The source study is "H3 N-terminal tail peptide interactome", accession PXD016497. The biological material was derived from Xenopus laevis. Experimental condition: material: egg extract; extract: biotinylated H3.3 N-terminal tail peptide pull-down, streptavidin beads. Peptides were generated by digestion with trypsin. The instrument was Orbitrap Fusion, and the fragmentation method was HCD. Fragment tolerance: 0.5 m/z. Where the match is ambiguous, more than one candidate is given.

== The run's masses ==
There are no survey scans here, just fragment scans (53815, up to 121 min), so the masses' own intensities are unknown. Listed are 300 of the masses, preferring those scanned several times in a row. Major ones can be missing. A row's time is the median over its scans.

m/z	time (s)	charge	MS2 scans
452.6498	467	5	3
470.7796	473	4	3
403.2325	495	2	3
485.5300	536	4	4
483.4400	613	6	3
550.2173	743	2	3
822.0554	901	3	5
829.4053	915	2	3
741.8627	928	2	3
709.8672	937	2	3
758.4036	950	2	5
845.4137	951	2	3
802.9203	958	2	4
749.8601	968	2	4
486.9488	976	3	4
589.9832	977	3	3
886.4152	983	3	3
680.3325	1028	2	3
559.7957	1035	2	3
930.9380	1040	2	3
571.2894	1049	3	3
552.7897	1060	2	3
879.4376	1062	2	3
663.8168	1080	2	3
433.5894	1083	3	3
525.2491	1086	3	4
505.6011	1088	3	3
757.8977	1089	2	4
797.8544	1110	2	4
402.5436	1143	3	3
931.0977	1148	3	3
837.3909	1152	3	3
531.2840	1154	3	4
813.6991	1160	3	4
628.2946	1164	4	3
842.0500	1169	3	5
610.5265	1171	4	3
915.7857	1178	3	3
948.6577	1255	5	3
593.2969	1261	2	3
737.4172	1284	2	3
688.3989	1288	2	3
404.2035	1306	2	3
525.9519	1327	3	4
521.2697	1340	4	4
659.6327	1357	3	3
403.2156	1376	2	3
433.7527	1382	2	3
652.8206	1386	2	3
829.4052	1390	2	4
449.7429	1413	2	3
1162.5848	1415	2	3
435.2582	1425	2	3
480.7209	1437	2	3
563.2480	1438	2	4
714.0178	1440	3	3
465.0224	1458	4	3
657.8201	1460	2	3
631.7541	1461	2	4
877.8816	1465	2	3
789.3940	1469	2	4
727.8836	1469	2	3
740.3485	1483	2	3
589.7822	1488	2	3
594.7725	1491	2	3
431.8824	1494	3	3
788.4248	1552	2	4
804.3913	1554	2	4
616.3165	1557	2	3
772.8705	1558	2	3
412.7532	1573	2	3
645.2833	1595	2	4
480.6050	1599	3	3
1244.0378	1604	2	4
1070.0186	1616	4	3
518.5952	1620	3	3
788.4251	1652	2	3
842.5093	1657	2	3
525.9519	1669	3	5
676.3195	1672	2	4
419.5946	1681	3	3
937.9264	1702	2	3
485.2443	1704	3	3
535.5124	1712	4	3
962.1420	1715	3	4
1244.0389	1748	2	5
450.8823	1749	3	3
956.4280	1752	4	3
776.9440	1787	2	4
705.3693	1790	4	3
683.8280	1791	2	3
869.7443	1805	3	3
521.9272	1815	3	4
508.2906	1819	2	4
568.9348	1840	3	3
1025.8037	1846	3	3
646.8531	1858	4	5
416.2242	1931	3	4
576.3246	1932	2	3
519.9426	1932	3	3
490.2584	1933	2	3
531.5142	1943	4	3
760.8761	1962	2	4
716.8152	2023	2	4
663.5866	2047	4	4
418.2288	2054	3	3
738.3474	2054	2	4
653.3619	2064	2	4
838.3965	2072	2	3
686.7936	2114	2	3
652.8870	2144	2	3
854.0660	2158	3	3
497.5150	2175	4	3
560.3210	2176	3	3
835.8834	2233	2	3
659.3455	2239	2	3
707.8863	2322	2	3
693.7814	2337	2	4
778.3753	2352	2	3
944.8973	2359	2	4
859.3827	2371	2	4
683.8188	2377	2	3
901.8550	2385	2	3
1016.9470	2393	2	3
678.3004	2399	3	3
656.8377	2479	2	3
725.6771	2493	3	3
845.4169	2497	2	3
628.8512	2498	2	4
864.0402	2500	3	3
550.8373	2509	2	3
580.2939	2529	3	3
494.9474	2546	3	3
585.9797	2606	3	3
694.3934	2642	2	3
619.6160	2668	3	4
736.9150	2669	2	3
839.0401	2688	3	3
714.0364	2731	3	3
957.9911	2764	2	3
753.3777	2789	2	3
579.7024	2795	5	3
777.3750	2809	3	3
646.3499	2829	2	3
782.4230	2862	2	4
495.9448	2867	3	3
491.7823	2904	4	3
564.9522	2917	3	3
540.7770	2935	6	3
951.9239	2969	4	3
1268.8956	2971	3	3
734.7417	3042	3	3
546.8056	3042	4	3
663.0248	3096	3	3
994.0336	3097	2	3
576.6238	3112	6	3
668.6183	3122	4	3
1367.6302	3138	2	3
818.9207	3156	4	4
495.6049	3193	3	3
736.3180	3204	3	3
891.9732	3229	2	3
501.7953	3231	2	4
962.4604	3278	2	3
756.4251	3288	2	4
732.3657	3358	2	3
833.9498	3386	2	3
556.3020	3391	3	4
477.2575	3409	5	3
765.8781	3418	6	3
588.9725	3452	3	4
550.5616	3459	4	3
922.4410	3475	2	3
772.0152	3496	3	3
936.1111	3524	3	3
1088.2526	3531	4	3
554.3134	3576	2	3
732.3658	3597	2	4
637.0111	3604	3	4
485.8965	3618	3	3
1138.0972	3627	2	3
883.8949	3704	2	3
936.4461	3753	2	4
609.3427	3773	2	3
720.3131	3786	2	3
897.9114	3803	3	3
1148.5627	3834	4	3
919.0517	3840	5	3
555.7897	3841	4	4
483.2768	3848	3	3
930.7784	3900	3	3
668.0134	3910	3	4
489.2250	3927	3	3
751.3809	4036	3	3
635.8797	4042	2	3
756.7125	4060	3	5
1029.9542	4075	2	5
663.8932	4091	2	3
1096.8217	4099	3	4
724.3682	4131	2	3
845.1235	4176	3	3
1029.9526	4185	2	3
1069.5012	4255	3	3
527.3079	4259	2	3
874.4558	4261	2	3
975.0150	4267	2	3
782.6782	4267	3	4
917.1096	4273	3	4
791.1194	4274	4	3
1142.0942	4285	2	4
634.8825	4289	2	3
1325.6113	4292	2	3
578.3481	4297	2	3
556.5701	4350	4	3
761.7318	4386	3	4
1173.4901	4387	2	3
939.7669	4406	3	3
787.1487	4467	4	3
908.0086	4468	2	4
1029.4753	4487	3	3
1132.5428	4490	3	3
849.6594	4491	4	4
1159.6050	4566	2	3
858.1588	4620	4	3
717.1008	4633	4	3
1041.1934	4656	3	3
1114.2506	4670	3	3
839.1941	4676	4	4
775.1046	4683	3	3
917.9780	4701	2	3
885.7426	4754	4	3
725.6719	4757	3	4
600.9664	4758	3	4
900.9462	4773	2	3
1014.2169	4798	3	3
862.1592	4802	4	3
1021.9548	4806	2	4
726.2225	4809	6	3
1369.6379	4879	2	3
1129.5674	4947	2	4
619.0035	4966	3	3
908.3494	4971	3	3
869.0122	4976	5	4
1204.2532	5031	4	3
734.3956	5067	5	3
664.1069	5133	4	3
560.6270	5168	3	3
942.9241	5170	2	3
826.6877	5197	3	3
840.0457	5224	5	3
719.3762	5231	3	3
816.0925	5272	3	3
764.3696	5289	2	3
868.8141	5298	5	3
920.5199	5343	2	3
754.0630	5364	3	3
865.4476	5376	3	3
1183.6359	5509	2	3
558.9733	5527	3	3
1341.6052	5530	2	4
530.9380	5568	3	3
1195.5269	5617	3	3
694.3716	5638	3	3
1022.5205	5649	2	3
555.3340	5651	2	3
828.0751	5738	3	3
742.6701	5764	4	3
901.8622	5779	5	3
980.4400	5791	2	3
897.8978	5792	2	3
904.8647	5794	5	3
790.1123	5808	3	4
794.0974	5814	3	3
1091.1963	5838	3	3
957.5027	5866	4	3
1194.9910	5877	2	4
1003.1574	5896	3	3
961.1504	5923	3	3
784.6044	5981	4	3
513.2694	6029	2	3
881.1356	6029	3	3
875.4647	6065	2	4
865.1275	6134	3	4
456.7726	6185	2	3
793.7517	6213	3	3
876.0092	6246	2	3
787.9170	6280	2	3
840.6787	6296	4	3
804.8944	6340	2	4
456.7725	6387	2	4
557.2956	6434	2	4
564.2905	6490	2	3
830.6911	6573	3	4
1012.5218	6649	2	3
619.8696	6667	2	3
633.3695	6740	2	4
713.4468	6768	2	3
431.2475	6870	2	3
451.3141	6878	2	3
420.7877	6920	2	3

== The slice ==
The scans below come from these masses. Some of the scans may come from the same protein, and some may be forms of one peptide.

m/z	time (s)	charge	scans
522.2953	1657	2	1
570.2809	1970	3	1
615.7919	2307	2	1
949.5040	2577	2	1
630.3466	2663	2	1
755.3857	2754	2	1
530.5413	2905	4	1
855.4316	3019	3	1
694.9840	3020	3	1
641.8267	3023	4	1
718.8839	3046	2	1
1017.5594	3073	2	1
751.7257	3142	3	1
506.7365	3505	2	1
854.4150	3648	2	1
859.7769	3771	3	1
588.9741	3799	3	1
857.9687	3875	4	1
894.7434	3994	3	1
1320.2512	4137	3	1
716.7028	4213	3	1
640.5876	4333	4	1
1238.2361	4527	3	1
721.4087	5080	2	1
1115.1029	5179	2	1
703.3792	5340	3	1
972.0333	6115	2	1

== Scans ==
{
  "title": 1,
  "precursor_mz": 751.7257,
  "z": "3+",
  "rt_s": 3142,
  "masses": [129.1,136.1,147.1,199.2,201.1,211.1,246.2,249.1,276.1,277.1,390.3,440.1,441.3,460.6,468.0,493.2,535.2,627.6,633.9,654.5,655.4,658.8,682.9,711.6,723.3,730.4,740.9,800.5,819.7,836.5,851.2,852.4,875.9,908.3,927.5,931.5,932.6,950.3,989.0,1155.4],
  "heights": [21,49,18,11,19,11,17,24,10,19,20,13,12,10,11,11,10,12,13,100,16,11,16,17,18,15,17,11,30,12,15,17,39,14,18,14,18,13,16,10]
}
Labelled peaks: 136.1 Imm-Y, 249.1 a2, 277.1 b2, 390.3 b3, 627.6 b17+++, 654.5 y11++, 819.7 y15++, 875.9 y16++ or b16++, 908.3 y8-NH3, 931.5 b17-H2O++, 932.6 y17++, 989.0 y18++
Suggested sequence: YLLLLSAGDPREEVHGEAQR, 0.90

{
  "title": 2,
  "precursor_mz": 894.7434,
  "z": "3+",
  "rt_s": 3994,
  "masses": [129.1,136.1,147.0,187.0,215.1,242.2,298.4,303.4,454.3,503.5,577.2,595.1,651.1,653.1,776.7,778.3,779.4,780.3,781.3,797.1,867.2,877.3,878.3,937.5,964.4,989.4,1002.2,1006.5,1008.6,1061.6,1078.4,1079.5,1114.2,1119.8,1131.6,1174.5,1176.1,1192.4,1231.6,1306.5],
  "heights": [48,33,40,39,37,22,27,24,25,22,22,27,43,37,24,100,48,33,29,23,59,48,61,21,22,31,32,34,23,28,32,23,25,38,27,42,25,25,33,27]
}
Labelled peaks: 129.1 y1-H2O, 147.0 y1, 303.4 b5++, 503.5 b9++, 577.2 a5, 651.1 y5, 878.3 b8, 964.4 y8, 989.4 b9-NH3, 1006.5 b9, 1078.4 y9, 1079.5 y9 13C, 1306.5 y11
Suggested sequence: KEEMSSSVQLQEDINAIEMEEDK, 0.99

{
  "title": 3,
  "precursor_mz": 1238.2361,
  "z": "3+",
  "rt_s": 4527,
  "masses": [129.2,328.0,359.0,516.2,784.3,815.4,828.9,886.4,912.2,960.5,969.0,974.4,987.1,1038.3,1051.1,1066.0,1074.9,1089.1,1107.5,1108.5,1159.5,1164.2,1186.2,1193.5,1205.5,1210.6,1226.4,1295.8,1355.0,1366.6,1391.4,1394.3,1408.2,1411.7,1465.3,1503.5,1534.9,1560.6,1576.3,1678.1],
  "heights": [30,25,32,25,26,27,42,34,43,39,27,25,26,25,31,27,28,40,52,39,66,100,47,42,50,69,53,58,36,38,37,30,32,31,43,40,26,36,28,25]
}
Labelled peaks: 359.0 y3, 784.3 b13-H2O++, 886.4 b8, 960.5 y9, 987.1 b16++, 1107.5 y10, 1108.5 y10 13C, 1366.6 y13
Suggested sequence: IADKELTDRNWDQEEEEEDAGMFSVASQEVLK picked at isotope +1, 0.80

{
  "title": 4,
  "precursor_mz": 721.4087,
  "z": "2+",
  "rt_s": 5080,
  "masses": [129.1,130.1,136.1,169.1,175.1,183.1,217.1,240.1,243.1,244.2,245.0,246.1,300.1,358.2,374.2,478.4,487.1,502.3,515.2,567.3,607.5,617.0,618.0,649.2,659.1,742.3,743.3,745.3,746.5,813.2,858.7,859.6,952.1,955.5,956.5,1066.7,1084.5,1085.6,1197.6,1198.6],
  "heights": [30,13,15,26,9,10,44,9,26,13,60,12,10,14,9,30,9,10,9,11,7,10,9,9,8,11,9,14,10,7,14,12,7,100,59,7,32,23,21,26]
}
Labelled peaks: 175.1 y1, 217.1 a2, 245.0 b2, 358.2 b3, 478.4 y8++, 487.1 b4, 502.3 y4, 745.3 y6, 955.5 y8, 956.5 y8 13C, 1066.7 y9-H2O, 1084.5 y9, 1085.6 y9 13C, 1197.6 y10
Suggested sequence: LMIEPLQDTLLR, 0.99

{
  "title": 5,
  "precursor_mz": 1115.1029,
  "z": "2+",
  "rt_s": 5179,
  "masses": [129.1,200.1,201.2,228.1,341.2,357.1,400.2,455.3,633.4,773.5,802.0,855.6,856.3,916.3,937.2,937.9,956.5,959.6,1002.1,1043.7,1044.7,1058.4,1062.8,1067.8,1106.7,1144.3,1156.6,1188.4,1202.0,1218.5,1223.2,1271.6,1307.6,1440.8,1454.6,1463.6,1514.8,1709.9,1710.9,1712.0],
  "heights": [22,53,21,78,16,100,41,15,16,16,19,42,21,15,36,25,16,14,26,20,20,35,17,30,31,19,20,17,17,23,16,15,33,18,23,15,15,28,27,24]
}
Labelled peaks: 129.1 y1-H2O, 200.1 a2, 228.1 b2 or y2-H2O, 357.1 b3, 400.2 y4, 855.6 y16++, 937.2 y17++, 956.5 y9, 1043.7 y10, 1058.4 y19++, 1156.6 y11, 1709.9 y16, 1710.9 y16 13C
Suggested sequence: NIEYPVDLEISKDLLSPGVK, 0.90

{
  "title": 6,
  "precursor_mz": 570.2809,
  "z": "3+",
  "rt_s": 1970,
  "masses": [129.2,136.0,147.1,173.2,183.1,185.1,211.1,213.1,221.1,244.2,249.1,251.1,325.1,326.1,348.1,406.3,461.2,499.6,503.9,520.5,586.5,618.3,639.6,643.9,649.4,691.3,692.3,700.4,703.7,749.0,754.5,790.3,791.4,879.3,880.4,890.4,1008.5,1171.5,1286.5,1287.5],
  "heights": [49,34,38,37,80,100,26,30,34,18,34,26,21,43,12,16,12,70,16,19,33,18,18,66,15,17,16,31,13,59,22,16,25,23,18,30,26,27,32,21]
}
Labelled peaks: 129.2 y1-H2O, 136.0 Imm-Y, 147.1 y1, 185.1 a2, 213.1 b2, 325.1 y6++, 406.3 y4, 499.6 y13+++, 586.5 y10++, 643.9 y11++, 649.4 y6, 691.3 y12-H2O++, 700.4 y12++, 749.0 y13++, 879.3 y8, 1008.5 y9, 1171.5 y10, 1286.5 y11, 1287.5 y11 13C
Suggested sequence: LVPLDYEDDDKTSAK, 0.99

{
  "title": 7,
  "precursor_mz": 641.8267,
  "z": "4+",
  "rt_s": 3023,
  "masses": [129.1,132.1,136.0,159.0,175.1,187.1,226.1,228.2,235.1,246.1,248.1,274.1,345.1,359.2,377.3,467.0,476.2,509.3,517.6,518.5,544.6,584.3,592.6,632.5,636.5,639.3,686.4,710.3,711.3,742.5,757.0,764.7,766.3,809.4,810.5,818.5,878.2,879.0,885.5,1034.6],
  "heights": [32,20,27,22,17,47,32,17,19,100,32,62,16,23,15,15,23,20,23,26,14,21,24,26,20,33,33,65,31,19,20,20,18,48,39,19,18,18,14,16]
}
Labelled peaks: 129.1 y1-H2O, 136.0 Imm-Y, 159.0 Imm-W, 246.1 a2, 248.1 y2, 274.1 b2, 345.1 b3, 359.2 y3-H2O, 377.3 y3, 476.2 y4, 517.6 y9++, 639.3 y5, 710.3 y6, 711.3 y6 13C, 757.0 b14-H2O++, 764.7 y21+++, 766.3 b14++, 809.4 y7, 878.2 b16++, 1034.6 y9
Suggested sequence: SWASLFHNSKPSSTPQVAYVETK, 0.90

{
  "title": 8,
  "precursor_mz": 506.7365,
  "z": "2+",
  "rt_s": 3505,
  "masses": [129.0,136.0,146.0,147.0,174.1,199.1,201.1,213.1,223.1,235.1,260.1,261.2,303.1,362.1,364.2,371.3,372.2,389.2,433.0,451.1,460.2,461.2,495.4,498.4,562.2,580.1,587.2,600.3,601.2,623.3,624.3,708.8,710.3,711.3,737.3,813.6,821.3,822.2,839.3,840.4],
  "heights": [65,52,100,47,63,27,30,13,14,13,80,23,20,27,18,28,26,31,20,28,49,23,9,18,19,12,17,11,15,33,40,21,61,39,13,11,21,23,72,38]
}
Labelled peaks: 129.0 y1-H2O, 136.0 Imm-Y, 146.0 a1, 174.1 b1, 260.1 y2, 303.1 b2, 362.1 a3, 389.2 y3, 460.2 y4, 623.3 y5, 624.3 b5, 710.3 y6, 821.3 y7-H2O, 839.3 y7, 840.4 y7 13C
Suggested sequence: (ac)-MESYAELK, 0.99

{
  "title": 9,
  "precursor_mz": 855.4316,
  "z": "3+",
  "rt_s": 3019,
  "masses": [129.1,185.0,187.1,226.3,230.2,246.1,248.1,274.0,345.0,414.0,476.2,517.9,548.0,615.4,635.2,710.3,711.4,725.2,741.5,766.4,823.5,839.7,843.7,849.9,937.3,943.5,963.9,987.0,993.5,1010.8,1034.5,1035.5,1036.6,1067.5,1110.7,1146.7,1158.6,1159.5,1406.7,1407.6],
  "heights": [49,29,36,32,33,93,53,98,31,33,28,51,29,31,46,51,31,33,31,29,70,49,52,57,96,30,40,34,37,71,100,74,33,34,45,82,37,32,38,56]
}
Same neutral mass as scan 7, in a different charge state and at about the same time. Shared peaks include that scan's b2, b3, y2, y4, y6, y9 and y9++.
Labelled peaks: 129.1 y1-H2O, 246.1 a2, 248.1 y2, 274.0 b2, 345.0 b3, 476.2 y4, 517.9 y9++, 710.3 y6, 937.3 y8 or y17++, 943.5 b8, 963.9 b18++, 1010.8 y18++, 1034.5 y9, 1035.5 y9 13C, 1067.5 y19++, 1110.7 y20++, 1158.6 b10, 1159.5 b10 13C, 1406.7 y13
Suggested sequence: SWASLFHNSKPSSTPQVAYVETK, 0.99

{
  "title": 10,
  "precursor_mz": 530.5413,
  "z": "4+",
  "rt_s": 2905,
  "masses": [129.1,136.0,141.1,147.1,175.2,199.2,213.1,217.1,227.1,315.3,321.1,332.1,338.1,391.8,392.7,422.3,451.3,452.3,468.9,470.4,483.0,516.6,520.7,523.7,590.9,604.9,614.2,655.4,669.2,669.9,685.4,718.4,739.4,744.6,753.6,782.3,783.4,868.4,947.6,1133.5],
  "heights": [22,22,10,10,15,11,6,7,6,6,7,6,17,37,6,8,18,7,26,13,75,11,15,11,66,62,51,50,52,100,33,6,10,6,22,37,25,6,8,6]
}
Labelled peaks: 136.0 Imm-Y, 175.2 y1, 199.2 b2, 321.1 y2-NH3, 338.1 y2, 391.8 y6++, 451.3 y3, 470.4 b4, 483.0 b9++, 604.9 b11++, 614.2 y4, 669.9 b12++, 685.4 y5, 739.4 b6, 744.6 b14-H2O++, 753.6 b14++, 782.3 y6, 947.6 b9-NH3
Suggested sequence: VVRDIRPGAPFEPAYIYR, 0.99

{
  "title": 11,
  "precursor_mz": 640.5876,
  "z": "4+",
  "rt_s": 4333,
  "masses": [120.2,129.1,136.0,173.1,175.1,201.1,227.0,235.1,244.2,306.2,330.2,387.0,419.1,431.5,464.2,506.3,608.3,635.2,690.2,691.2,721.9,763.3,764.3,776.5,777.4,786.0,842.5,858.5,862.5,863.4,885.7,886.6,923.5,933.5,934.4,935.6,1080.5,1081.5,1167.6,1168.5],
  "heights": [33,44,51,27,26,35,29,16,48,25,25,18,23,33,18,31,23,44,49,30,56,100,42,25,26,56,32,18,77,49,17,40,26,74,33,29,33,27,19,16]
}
Labelled peaks: 120.2 Imm-F, 129.1 y1-H2O, 136.0 Imm-Y, 227.0 y2-NH3, 244.2 y2, 464.2 b4, 690.2 b6, 721.9 y11++, 777.4 y12-NH3++ or y12-H2O++, 786.0 y12++, 842.5 y13++, 858.5 b8-H2O, 923.5 y7
Suggested sequence: KFSTPEVSLQDIYKDWIQHPK, 0.90

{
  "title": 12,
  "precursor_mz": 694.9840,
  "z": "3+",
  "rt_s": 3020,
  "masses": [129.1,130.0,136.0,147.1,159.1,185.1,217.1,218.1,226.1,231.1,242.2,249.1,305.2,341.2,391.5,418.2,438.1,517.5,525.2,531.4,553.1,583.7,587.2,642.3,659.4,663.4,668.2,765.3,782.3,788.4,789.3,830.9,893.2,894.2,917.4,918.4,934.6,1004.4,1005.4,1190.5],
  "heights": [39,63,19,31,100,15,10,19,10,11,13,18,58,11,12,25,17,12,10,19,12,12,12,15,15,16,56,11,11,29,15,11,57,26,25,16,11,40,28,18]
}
Labelled peaks: 129.1 y1-H2O, 130.0 y1-NH3, 147.1 y1, 159.1 Imm-W, 218.1 y2, 231.1 b2, 305.2 y3, 418.2 y4, 525.2 a5, 531.4 y5 or b9-H2O++, 553.1 b5, 583.7 b10++, 642.3 y6-NH3, 659.4 y6, 668.2 b6, 765.3 b7, 788.4 y7, 789.3 y7 13C, 893.2 b8, 894.2 b8 13C, 917.4 y8, 918.4 y8 13C, 1004.4 y9, 1005.4 y9 13C, 1190.5 y10
Suggested sequence: DDANHDPQWSEEQLISAK, 0.99

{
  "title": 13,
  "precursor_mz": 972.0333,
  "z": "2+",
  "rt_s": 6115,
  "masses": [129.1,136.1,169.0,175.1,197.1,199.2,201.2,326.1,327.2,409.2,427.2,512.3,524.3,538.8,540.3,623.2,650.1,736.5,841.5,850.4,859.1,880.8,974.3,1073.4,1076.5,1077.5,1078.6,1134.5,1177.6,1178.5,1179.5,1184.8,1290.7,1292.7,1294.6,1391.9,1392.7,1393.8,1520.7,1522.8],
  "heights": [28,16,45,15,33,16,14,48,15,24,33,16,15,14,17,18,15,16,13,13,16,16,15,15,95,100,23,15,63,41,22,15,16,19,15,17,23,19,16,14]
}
Labelled peaks: 136.1 Imm-Y, 175.1 y1, 199.2 a2, 524.3 a5 or y3, 538.8 y8++, 736.5 y5, 850.4 y6, 859.1 y14++, 1076.5 y8, 1177.6 y9, 1178.5 y9 13C, 1290.7 y10, 1391.9 y11 or a13, 1520.7 y12
Suggested sequence: LIPVETLTPENVLYWR, 0.99

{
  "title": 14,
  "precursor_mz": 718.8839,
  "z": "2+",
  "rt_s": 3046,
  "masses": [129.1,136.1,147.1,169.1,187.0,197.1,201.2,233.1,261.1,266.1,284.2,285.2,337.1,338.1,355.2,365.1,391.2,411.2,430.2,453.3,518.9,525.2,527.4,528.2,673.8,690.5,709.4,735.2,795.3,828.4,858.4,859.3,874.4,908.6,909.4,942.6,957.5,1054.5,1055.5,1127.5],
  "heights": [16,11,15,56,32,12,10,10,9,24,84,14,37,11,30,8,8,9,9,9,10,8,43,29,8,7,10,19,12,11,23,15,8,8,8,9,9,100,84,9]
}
Labelled peaks: 129.1 y1-H2O, 147.1 y1, 169.1 b2-H2O, 187.0 b2, 266.1 b3-H2O, 284.2 b3, 355.2 a4, 365.1 b4-H2O, 430.2 y4, 518.9 y10-H2O++, 527.4 y5, 795.3 b8, 858.4 y8, 859.3 y8 13C, 957.5 y9, 1054.5 y10, 1055.5 y10 13C
Suggested sequence: EGPVPVSEDPVAIK, 0.99

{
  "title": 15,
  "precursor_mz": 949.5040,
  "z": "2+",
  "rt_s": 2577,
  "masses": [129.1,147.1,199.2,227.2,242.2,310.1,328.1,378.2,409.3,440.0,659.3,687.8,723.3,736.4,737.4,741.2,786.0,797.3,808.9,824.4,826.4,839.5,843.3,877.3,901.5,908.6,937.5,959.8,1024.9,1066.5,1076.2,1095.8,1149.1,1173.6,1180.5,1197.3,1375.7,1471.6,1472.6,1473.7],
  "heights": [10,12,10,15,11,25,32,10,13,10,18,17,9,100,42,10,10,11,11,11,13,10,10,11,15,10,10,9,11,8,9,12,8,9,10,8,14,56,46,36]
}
Labelled peaks: 199.2 a2, 227.2 b2, 310.1 b3-H2O, 328.1 b3, 409.3 b4-H2O, 659.3 y12++, 687.8 y13++, 723.3 y7, 736.4 y14++, 786.0 y15++, 824.4 y8, 937.5 y9, 1066.5 y10, 1180.5 y11, 1471.6 y14, 1472.6 y14 13C
Suggested sequence: IITVPGHNEITSSLSSSR, 0.99

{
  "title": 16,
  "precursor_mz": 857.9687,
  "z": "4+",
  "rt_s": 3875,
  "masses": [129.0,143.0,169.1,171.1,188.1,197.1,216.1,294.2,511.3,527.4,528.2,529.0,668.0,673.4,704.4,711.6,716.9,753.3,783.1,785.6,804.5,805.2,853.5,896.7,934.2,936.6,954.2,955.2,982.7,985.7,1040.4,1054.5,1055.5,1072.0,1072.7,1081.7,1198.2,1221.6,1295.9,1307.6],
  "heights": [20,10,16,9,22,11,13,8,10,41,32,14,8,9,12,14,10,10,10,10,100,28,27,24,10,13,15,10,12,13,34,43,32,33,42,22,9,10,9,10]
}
Labelled peaks: 129.0 y1-H2O, 188.1 a2, 216.1 b2, 527.4 y5, 783.1 y15++, 853.5 p-H2O++++, 1054.5 y10, 1055.5 y10 13C, 1072.0 y30+++, 1307.6 y13
Suggested sequence: NTPPVTSLQVTEKQVEIKEGPVPVSEDPVAIK, 0.60

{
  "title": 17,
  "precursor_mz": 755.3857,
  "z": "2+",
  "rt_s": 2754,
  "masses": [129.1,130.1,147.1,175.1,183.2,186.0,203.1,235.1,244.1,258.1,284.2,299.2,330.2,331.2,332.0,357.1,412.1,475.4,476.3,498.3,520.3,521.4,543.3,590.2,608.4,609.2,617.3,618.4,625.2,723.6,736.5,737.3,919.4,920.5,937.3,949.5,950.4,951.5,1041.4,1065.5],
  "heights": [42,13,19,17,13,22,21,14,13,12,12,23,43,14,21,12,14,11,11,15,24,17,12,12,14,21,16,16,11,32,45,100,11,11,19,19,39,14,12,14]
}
Labelled peaks: 129.1 y1-H2O, 147.1 y1, 175.1 a2, 203.1 b2, 258.1 y2-NH3, 332.0 b3, 475.4 y4, 590.2 y5, 737.3 y6, 919.4 y8-H2O, 937.3 y8, 1065.5 y9
Suggested sequence: AMEIKEAFDLSQK, 0.99

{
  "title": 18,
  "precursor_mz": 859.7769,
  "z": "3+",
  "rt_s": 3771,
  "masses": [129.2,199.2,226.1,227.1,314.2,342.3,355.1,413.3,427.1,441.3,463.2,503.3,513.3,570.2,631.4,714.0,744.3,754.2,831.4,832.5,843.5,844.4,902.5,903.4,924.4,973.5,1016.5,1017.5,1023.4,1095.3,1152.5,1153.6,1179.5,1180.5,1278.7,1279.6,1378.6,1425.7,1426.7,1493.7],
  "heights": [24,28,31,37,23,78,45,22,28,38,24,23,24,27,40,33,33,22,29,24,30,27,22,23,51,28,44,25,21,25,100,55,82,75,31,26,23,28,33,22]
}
Labelled peaks: 463.2 b8++, 503.3 y4, 513.3 b4, 570.2 b5, 631.4 y6, 744.3 y7, 754.2 b13++, 843.5 y8, 924.4 b8, 1023.4 b9, 1152.5 b10, 1153.6 b10 13C, 1425.7 y13
Suggested sequence: RQEVGPQEVEPQEVEVIGALDQK, 0.90

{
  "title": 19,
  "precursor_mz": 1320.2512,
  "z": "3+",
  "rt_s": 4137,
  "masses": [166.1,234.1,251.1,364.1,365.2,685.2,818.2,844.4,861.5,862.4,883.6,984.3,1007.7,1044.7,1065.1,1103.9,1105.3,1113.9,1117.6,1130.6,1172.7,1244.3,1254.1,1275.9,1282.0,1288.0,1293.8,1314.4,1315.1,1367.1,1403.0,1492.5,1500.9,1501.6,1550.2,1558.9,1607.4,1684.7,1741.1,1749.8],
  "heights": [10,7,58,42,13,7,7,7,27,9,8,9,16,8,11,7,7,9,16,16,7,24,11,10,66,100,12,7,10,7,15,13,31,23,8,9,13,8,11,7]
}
Labelled peaks: 234.1 b2-NH3, 251.1 b2, 364.1 b3, 365.2 b3 13C, 685.2 y6, 818.2 b15++, 844.4 b8-NH3, 861.5 b8, 862.4 b8 13C, 1007.7 y17-H3PO4++, 1113.9 y18++ or y19-H3PO4++, 1117.6 b20++, 1172.7 b21-H2O++, 1244.3 y10, 1288.0 p-H3PO4+++, 1293.8 y22-H3PO4++, 1314.4 p-H2O+++, 1367.1 b25-H3PO4++, 1403.0 y24-H3PO4++, 1492.5 y25-H2O++ or y25-NH3++, 1500.9 y26-H3PO4++ or y25++, 1607.4 y27++, 1684.7 y29++, 1741.1 y30++
Suggested sequence: IHINNGPDPVFATEEVNKEEQEGS(ph)DEEWEQVGPR, 0.75

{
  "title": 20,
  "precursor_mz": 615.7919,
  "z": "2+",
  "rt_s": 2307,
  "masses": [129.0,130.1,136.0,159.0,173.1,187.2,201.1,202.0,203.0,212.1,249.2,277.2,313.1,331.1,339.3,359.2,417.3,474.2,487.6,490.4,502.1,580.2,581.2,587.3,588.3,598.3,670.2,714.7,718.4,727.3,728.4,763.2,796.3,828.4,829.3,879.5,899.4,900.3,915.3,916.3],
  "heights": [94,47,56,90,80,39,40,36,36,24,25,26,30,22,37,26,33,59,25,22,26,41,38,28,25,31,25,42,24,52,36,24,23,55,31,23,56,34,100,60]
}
Labelled peaks: 136.0 Imm-Y, 417.3 y3, 580.2 y4, 727.3 y5, 796.3 b7-H2O, 828.4 y6, 829.3 y6 13C, 915.3 y7, 916.3 y7 13C
Suggested sequence: SDLSTFYQNR, 0.98

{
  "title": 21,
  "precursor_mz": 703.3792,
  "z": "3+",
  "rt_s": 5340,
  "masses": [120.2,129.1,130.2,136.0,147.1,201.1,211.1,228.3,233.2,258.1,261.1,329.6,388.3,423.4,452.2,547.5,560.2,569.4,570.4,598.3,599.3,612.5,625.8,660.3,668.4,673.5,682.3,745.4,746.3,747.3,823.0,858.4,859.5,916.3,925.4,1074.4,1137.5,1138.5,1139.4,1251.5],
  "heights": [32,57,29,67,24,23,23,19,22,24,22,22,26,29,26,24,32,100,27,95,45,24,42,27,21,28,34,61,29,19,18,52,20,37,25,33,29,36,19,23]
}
Labelled peaks: 120.2 Imm-F, 129.1 y1-H2O, 147.1 y1, 201.1 b3++, 258.1 y2-NH3, 388.3 y3, 560.2 b9-H2O++, 569.4 b9++, 598.3 y5, 599.3 y5 13C, 625.8 b10++, 660.3 y11++, 673.5 b11-H2O++, 682.3 b11++, 745.4 y6, 746.3 y6 13C, 858.4 y7, 859.5 y7 13C, 1137.5 b9
Suggested sequence: KDRFQDMTDILFPLIQK, 0.99

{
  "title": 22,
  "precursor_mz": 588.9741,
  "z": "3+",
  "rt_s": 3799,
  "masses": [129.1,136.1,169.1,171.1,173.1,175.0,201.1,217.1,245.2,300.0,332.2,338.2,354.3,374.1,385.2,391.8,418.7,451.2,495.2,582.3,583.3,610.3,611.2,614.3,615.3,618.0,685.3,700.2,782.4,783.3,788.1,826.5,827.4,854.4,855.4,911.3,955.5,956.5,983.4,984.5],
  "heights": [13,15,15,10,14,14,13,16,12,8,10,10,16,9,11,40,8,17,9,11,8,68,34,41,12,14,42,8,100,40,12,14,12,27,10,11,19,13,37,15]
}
Relative to scan 10, this peptide measures about 354.24 Da lighter. The peaks in common include scan 10's y1, y2, y3, y4, y5, y6 and y6++. Moved by the same mass: that scan's b6 to 385.2 (b3 here).
Labelled peaks: 136.1 Imm-Y, 175.0 y1, 201.1 a2, 338.2 y2, 354.3 b7++, 385.2 b3, 391.8 y6++, 418.7 b8-H2O++, 451.2 y3, 582.3 a6, 610.3 b6, 611.2 b6 13C, 614.3 y4, 615.3 y4 13C, 685.3 y5, 782.4 y6, 783.3 y6 13C, 854.4 b8, 855.4 b8 13C, 911.3 y7, 983.4 b9, 984.5 b9 13C
Suggested sequence: DIRPGAPFEPAYIYR, 0.99

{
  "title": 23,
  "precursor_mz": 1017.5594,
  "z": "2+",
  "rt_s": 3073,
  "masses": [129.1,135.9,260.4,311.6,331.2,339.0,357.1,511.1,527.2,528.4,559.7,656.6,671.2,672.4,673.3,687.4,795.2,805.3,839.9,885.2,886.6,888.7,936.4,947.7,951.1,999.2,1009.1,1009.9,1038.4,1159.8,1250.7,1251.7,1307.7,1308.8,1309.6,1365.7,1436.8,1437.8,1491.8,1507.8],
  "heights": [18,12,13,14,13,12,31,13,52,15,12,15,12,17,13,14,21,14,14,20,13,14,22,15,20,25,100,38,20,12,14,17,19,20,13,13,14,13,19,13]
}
Labelled peaks: 129.1 y1-H2O, 260.4 y2, 331.2 y3, 339.0 b3-H2O, 357.1 b3, 527.2 y5, 528.4 y5 13C, 1250.7 y12, 1307.7 y13, 1436.8 y14, 1437.8 y14 13C, 1507.8 b14
Suggested sequence: QVEIKEGPVPVSEDPVAIK, 0.90

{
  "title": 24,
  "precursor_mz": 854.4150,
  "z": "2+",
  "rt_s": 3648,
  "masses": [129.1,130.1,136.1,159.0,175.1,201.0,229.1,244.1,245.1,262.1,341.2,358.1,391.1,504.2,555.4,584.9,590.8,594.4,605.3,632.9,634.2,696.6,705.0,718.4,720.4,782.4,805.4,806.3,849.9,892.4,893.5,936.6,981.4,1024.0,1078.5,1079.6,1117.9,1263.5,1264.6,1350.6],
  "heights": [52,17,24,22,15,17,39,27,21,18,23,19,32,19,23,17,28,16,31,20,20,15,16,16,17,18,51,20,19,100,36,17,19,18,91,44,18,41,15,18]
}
Labelled peaks: 159.0 Imm-W, 175.1 y1, 201.0 a2, 229.1 b2, 244.1 y2-H2O, 262.1 y2, 358.1 b3, 391.1 y3, 504.2 y4, 605.3 y5, 718.4 y6, 805.4 y7, 806.3 y7 13C, 892.4 y8, 893.5 y8 13C, 1078.5 y9, 1079.6 y9 13C, 1263.5 y11, 1264.6 y11 13C, 1350.6 y12
Suggested sequence: LDESGQWSSLTIESR, 0.99

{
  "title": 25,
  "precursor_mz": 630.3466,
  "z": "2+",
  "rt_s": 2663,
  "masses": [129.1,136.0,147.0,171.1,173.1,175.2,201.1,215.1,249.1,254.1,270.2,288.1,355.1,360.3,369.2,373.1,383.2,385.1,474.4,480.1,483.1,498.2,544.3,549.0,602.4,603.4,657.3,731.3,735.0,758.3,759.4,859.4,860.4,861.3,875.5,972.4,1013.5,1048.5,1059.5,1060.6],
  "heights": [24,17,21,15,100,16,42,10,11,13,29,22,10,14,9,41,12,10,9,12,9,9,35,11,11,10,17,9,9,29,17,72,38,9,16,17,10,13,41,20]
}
Labelled peaks: 129.1 y1-H2O, 147.0 y1, 173.1 a2, 201.1 b2, 270.2 b3-H2O, 288.1 b3, 355.1 y3-H2O, 373.1 y3, 383.2 b4-H2O, 544.3 y5, 657.3 y6, 758.3 y7, 759.4 y7 13C, 859.4 y8, 860.4 y8 13C, 972.4 y9, 1059.5 y10, 1060.6 y10 13C
Suggested sequence: SLSITTLGNPEK, 0.99

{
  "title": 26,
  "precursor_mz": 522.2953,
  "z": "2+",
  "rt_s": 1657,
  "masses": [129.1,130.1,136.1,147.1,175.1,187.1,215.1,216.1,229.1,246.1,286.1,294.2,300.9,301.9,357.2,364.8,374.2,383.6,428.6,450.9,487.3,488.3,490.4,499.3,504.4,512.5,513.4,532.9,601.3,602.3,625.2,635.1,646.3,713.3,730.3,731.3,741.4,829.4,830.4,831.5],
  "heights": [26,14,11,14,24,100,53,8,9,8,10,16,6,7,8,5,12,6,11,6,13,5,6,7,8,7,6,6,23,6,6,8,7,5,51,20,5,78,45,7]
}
Labelled peaks: 175.1 y1, 187.1 a2, 215.1 b2, 229.1 y2-NH3, 246.1 y2, 286.1 a3, 357.2 y3-NH3, 374.2 y3, 487.3 y4, 488.3 y4 13C, 601.3 y5, 602.3 y5 13C, 713.3 y6-NH3, 730.3 y6, 731.3 y6 13C, 829.4 y7, 830.4 y7 13C
Suggested sequence: TLVENLQAR, 0.99

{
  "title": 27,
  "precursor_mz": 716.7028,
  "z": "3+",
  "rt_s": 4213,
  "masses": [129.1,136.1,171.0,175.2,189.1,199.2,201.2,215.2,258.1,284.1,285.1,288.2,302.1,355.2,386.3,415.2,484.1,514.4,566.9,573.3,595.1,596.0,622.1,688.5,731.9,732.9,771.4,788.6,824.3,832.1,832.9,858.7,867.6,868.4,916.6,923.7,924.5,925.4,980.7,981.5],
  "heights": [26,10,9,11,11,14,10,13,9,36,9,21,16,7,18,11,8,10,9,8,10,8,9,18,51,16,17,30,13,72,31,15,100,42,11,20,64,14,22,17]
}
Labelled peaks: 171.0 b2-H2O, 175.2 y1, 189.1 b2, 284.1 b3-H2O, 288.2 y2, 302.1 b3, 386.3 y6++, 415.2 b4, 514.4 y4, 573.3 b6, 688.5 y11++, 731.9 y12++, 771.4 y6, 788.6 y13++, 832.1 y14++, 867.6 y15++, 980.7 y17++
Suggested sequence: STLLASLSTMEQDTRPELR, 0.99

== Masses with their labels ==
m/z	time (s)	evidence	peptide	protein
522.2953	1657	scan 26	TLVENLQAR	ecpas.L
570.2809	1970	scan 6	LVPLDYEDDDKTSAK	rbm25.S
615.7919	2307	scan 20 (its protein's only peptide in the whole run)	SDLSTFYQNR	tomm70.S (rests on one peptide)
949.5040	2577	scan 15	IITVPGHNEITSSLSSSR	Uncharacterized protein (A0A974DHE4)
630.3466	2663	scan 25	SLSITTLGNPEK	Uncharacterized protein (A0A974DHE4)
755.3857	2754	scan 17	AMEIKEAFDLSQK	ncapg
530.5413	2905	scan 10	VVRDIRPGAPFEPAYIYR	usp10-a
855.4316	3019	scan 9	SWASLFHNSKPSSTPQVAYVETK	usp10-a
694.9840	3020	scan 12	DDANHDPQWSEEQLISAK	Phosphoribosylaminoimidazole carboxylase (A0A974DX35)
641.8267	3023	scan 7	SWASLFHNSKPSSTPQVAYVETK	usp10-a
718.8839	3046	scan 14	EGPVPVSEDPVAIK	usp10-a
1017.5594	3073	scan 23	QVEIKEGPVPVSEDPVAIK	usp10-a
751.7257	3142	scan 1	YLLLLSAGDPREEVHGEAQR	ecpas.L
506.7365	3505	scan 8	(ac)-MESYAELK	Phosphoribosylaminoimidazole carboxylase (A0A974DX35)
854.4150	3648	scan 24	LDESGQWSSLTIESR	ecpas.L
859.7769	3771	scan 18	RQEVGPQEVEPQEVEVIGALDQK	Vacuolar ATPase assembly protein VMA22 (A0A1L8EZQ4)
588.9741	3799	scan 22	DIRPGAPFEPAYIYR	usp10-a
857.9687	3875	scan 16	NTPPVTSLQVTEKQVEIKEGPVPVSEDPVAIK (uncertain)	usp10-a, if the peptide is right
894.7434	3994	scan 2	KEEMSSSVQLQEDINAIEMEEDK	rbm25.S
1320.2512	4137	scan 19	IHINNGPDPVFATEEVNKEEQEGS(ph)DEEWEQVGPR (uncertain)	usp10-a, if the peptide is right
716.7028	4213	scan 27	STLLASLSTMEQDTRPELR	ecpas.L
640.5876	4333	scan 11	KFSTPEVSLQDIYKDWIQHPK	tcof1.S
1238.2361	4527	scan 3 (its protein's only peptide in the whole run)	IADKELTDRNWDQEEEEEDAGMFSVASQEVLK picked at isotope +1 (uncertain)	nup50.L, if the peptide is right (rests on one peptide)
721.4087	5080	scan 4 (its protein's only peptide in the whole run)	LMIEPLQDTLLR	cul2.S (rests on one peptide)
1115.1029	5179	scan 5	NIEYPVDLEISKDLLSPGVK	usp10-a
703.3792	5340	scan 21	KDRFQDMTDILFPLIQK	ecpas.L
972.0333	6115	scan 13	LIPVETLTPENVLYWR	ncapg

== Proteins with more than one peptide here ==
- Scans 1, 21, 24, 26 and 27: 5 peptides of LOC100037132 protein (ecpas.L, A2RV60). These scans cover residues 518-537, 842-850, 1653-1669 and 1806-1839 of its 1851 residues.
- Scans 2 and 6: 2 peptides of RNA-binding protein 25 (rbm25.S, Q08B25). These scans cover residues 238-260 and 683-697 of its 814 residues.
- Scans 5, 7, 9, 10, 14, 22 and 23: 6 peptides of Ubiquitin carboxyl-terminal hydrolase 10-A (usp10-a, Q2NL57). These scans cover residues 334-356, 370-388, 482-499 and 696-715 of its 791 residues. Scans 16 and 19 may belong here too.
- Scans 8 and 12: 2 peptides of Phosphoribosylaminoimidazole carboxylase (XELAEV_18005305mg, A0A974DX35). These scans cover residues 559-566 and 690-707 of its 983 residues.
- Scans 13 and 17: 2 peptides of Condensin complex subunit 3 (ncapg, Q9YHB5). These scans cover residues 7-19 and 326-341 of its 1034 residues.
- Scans 15 and 25: 2 peptides of Uncharacterized protein (XELAEV_18014519mg, A0A974DHE4). These scans cover residues 292-309 and 829-840 of its 906 residues.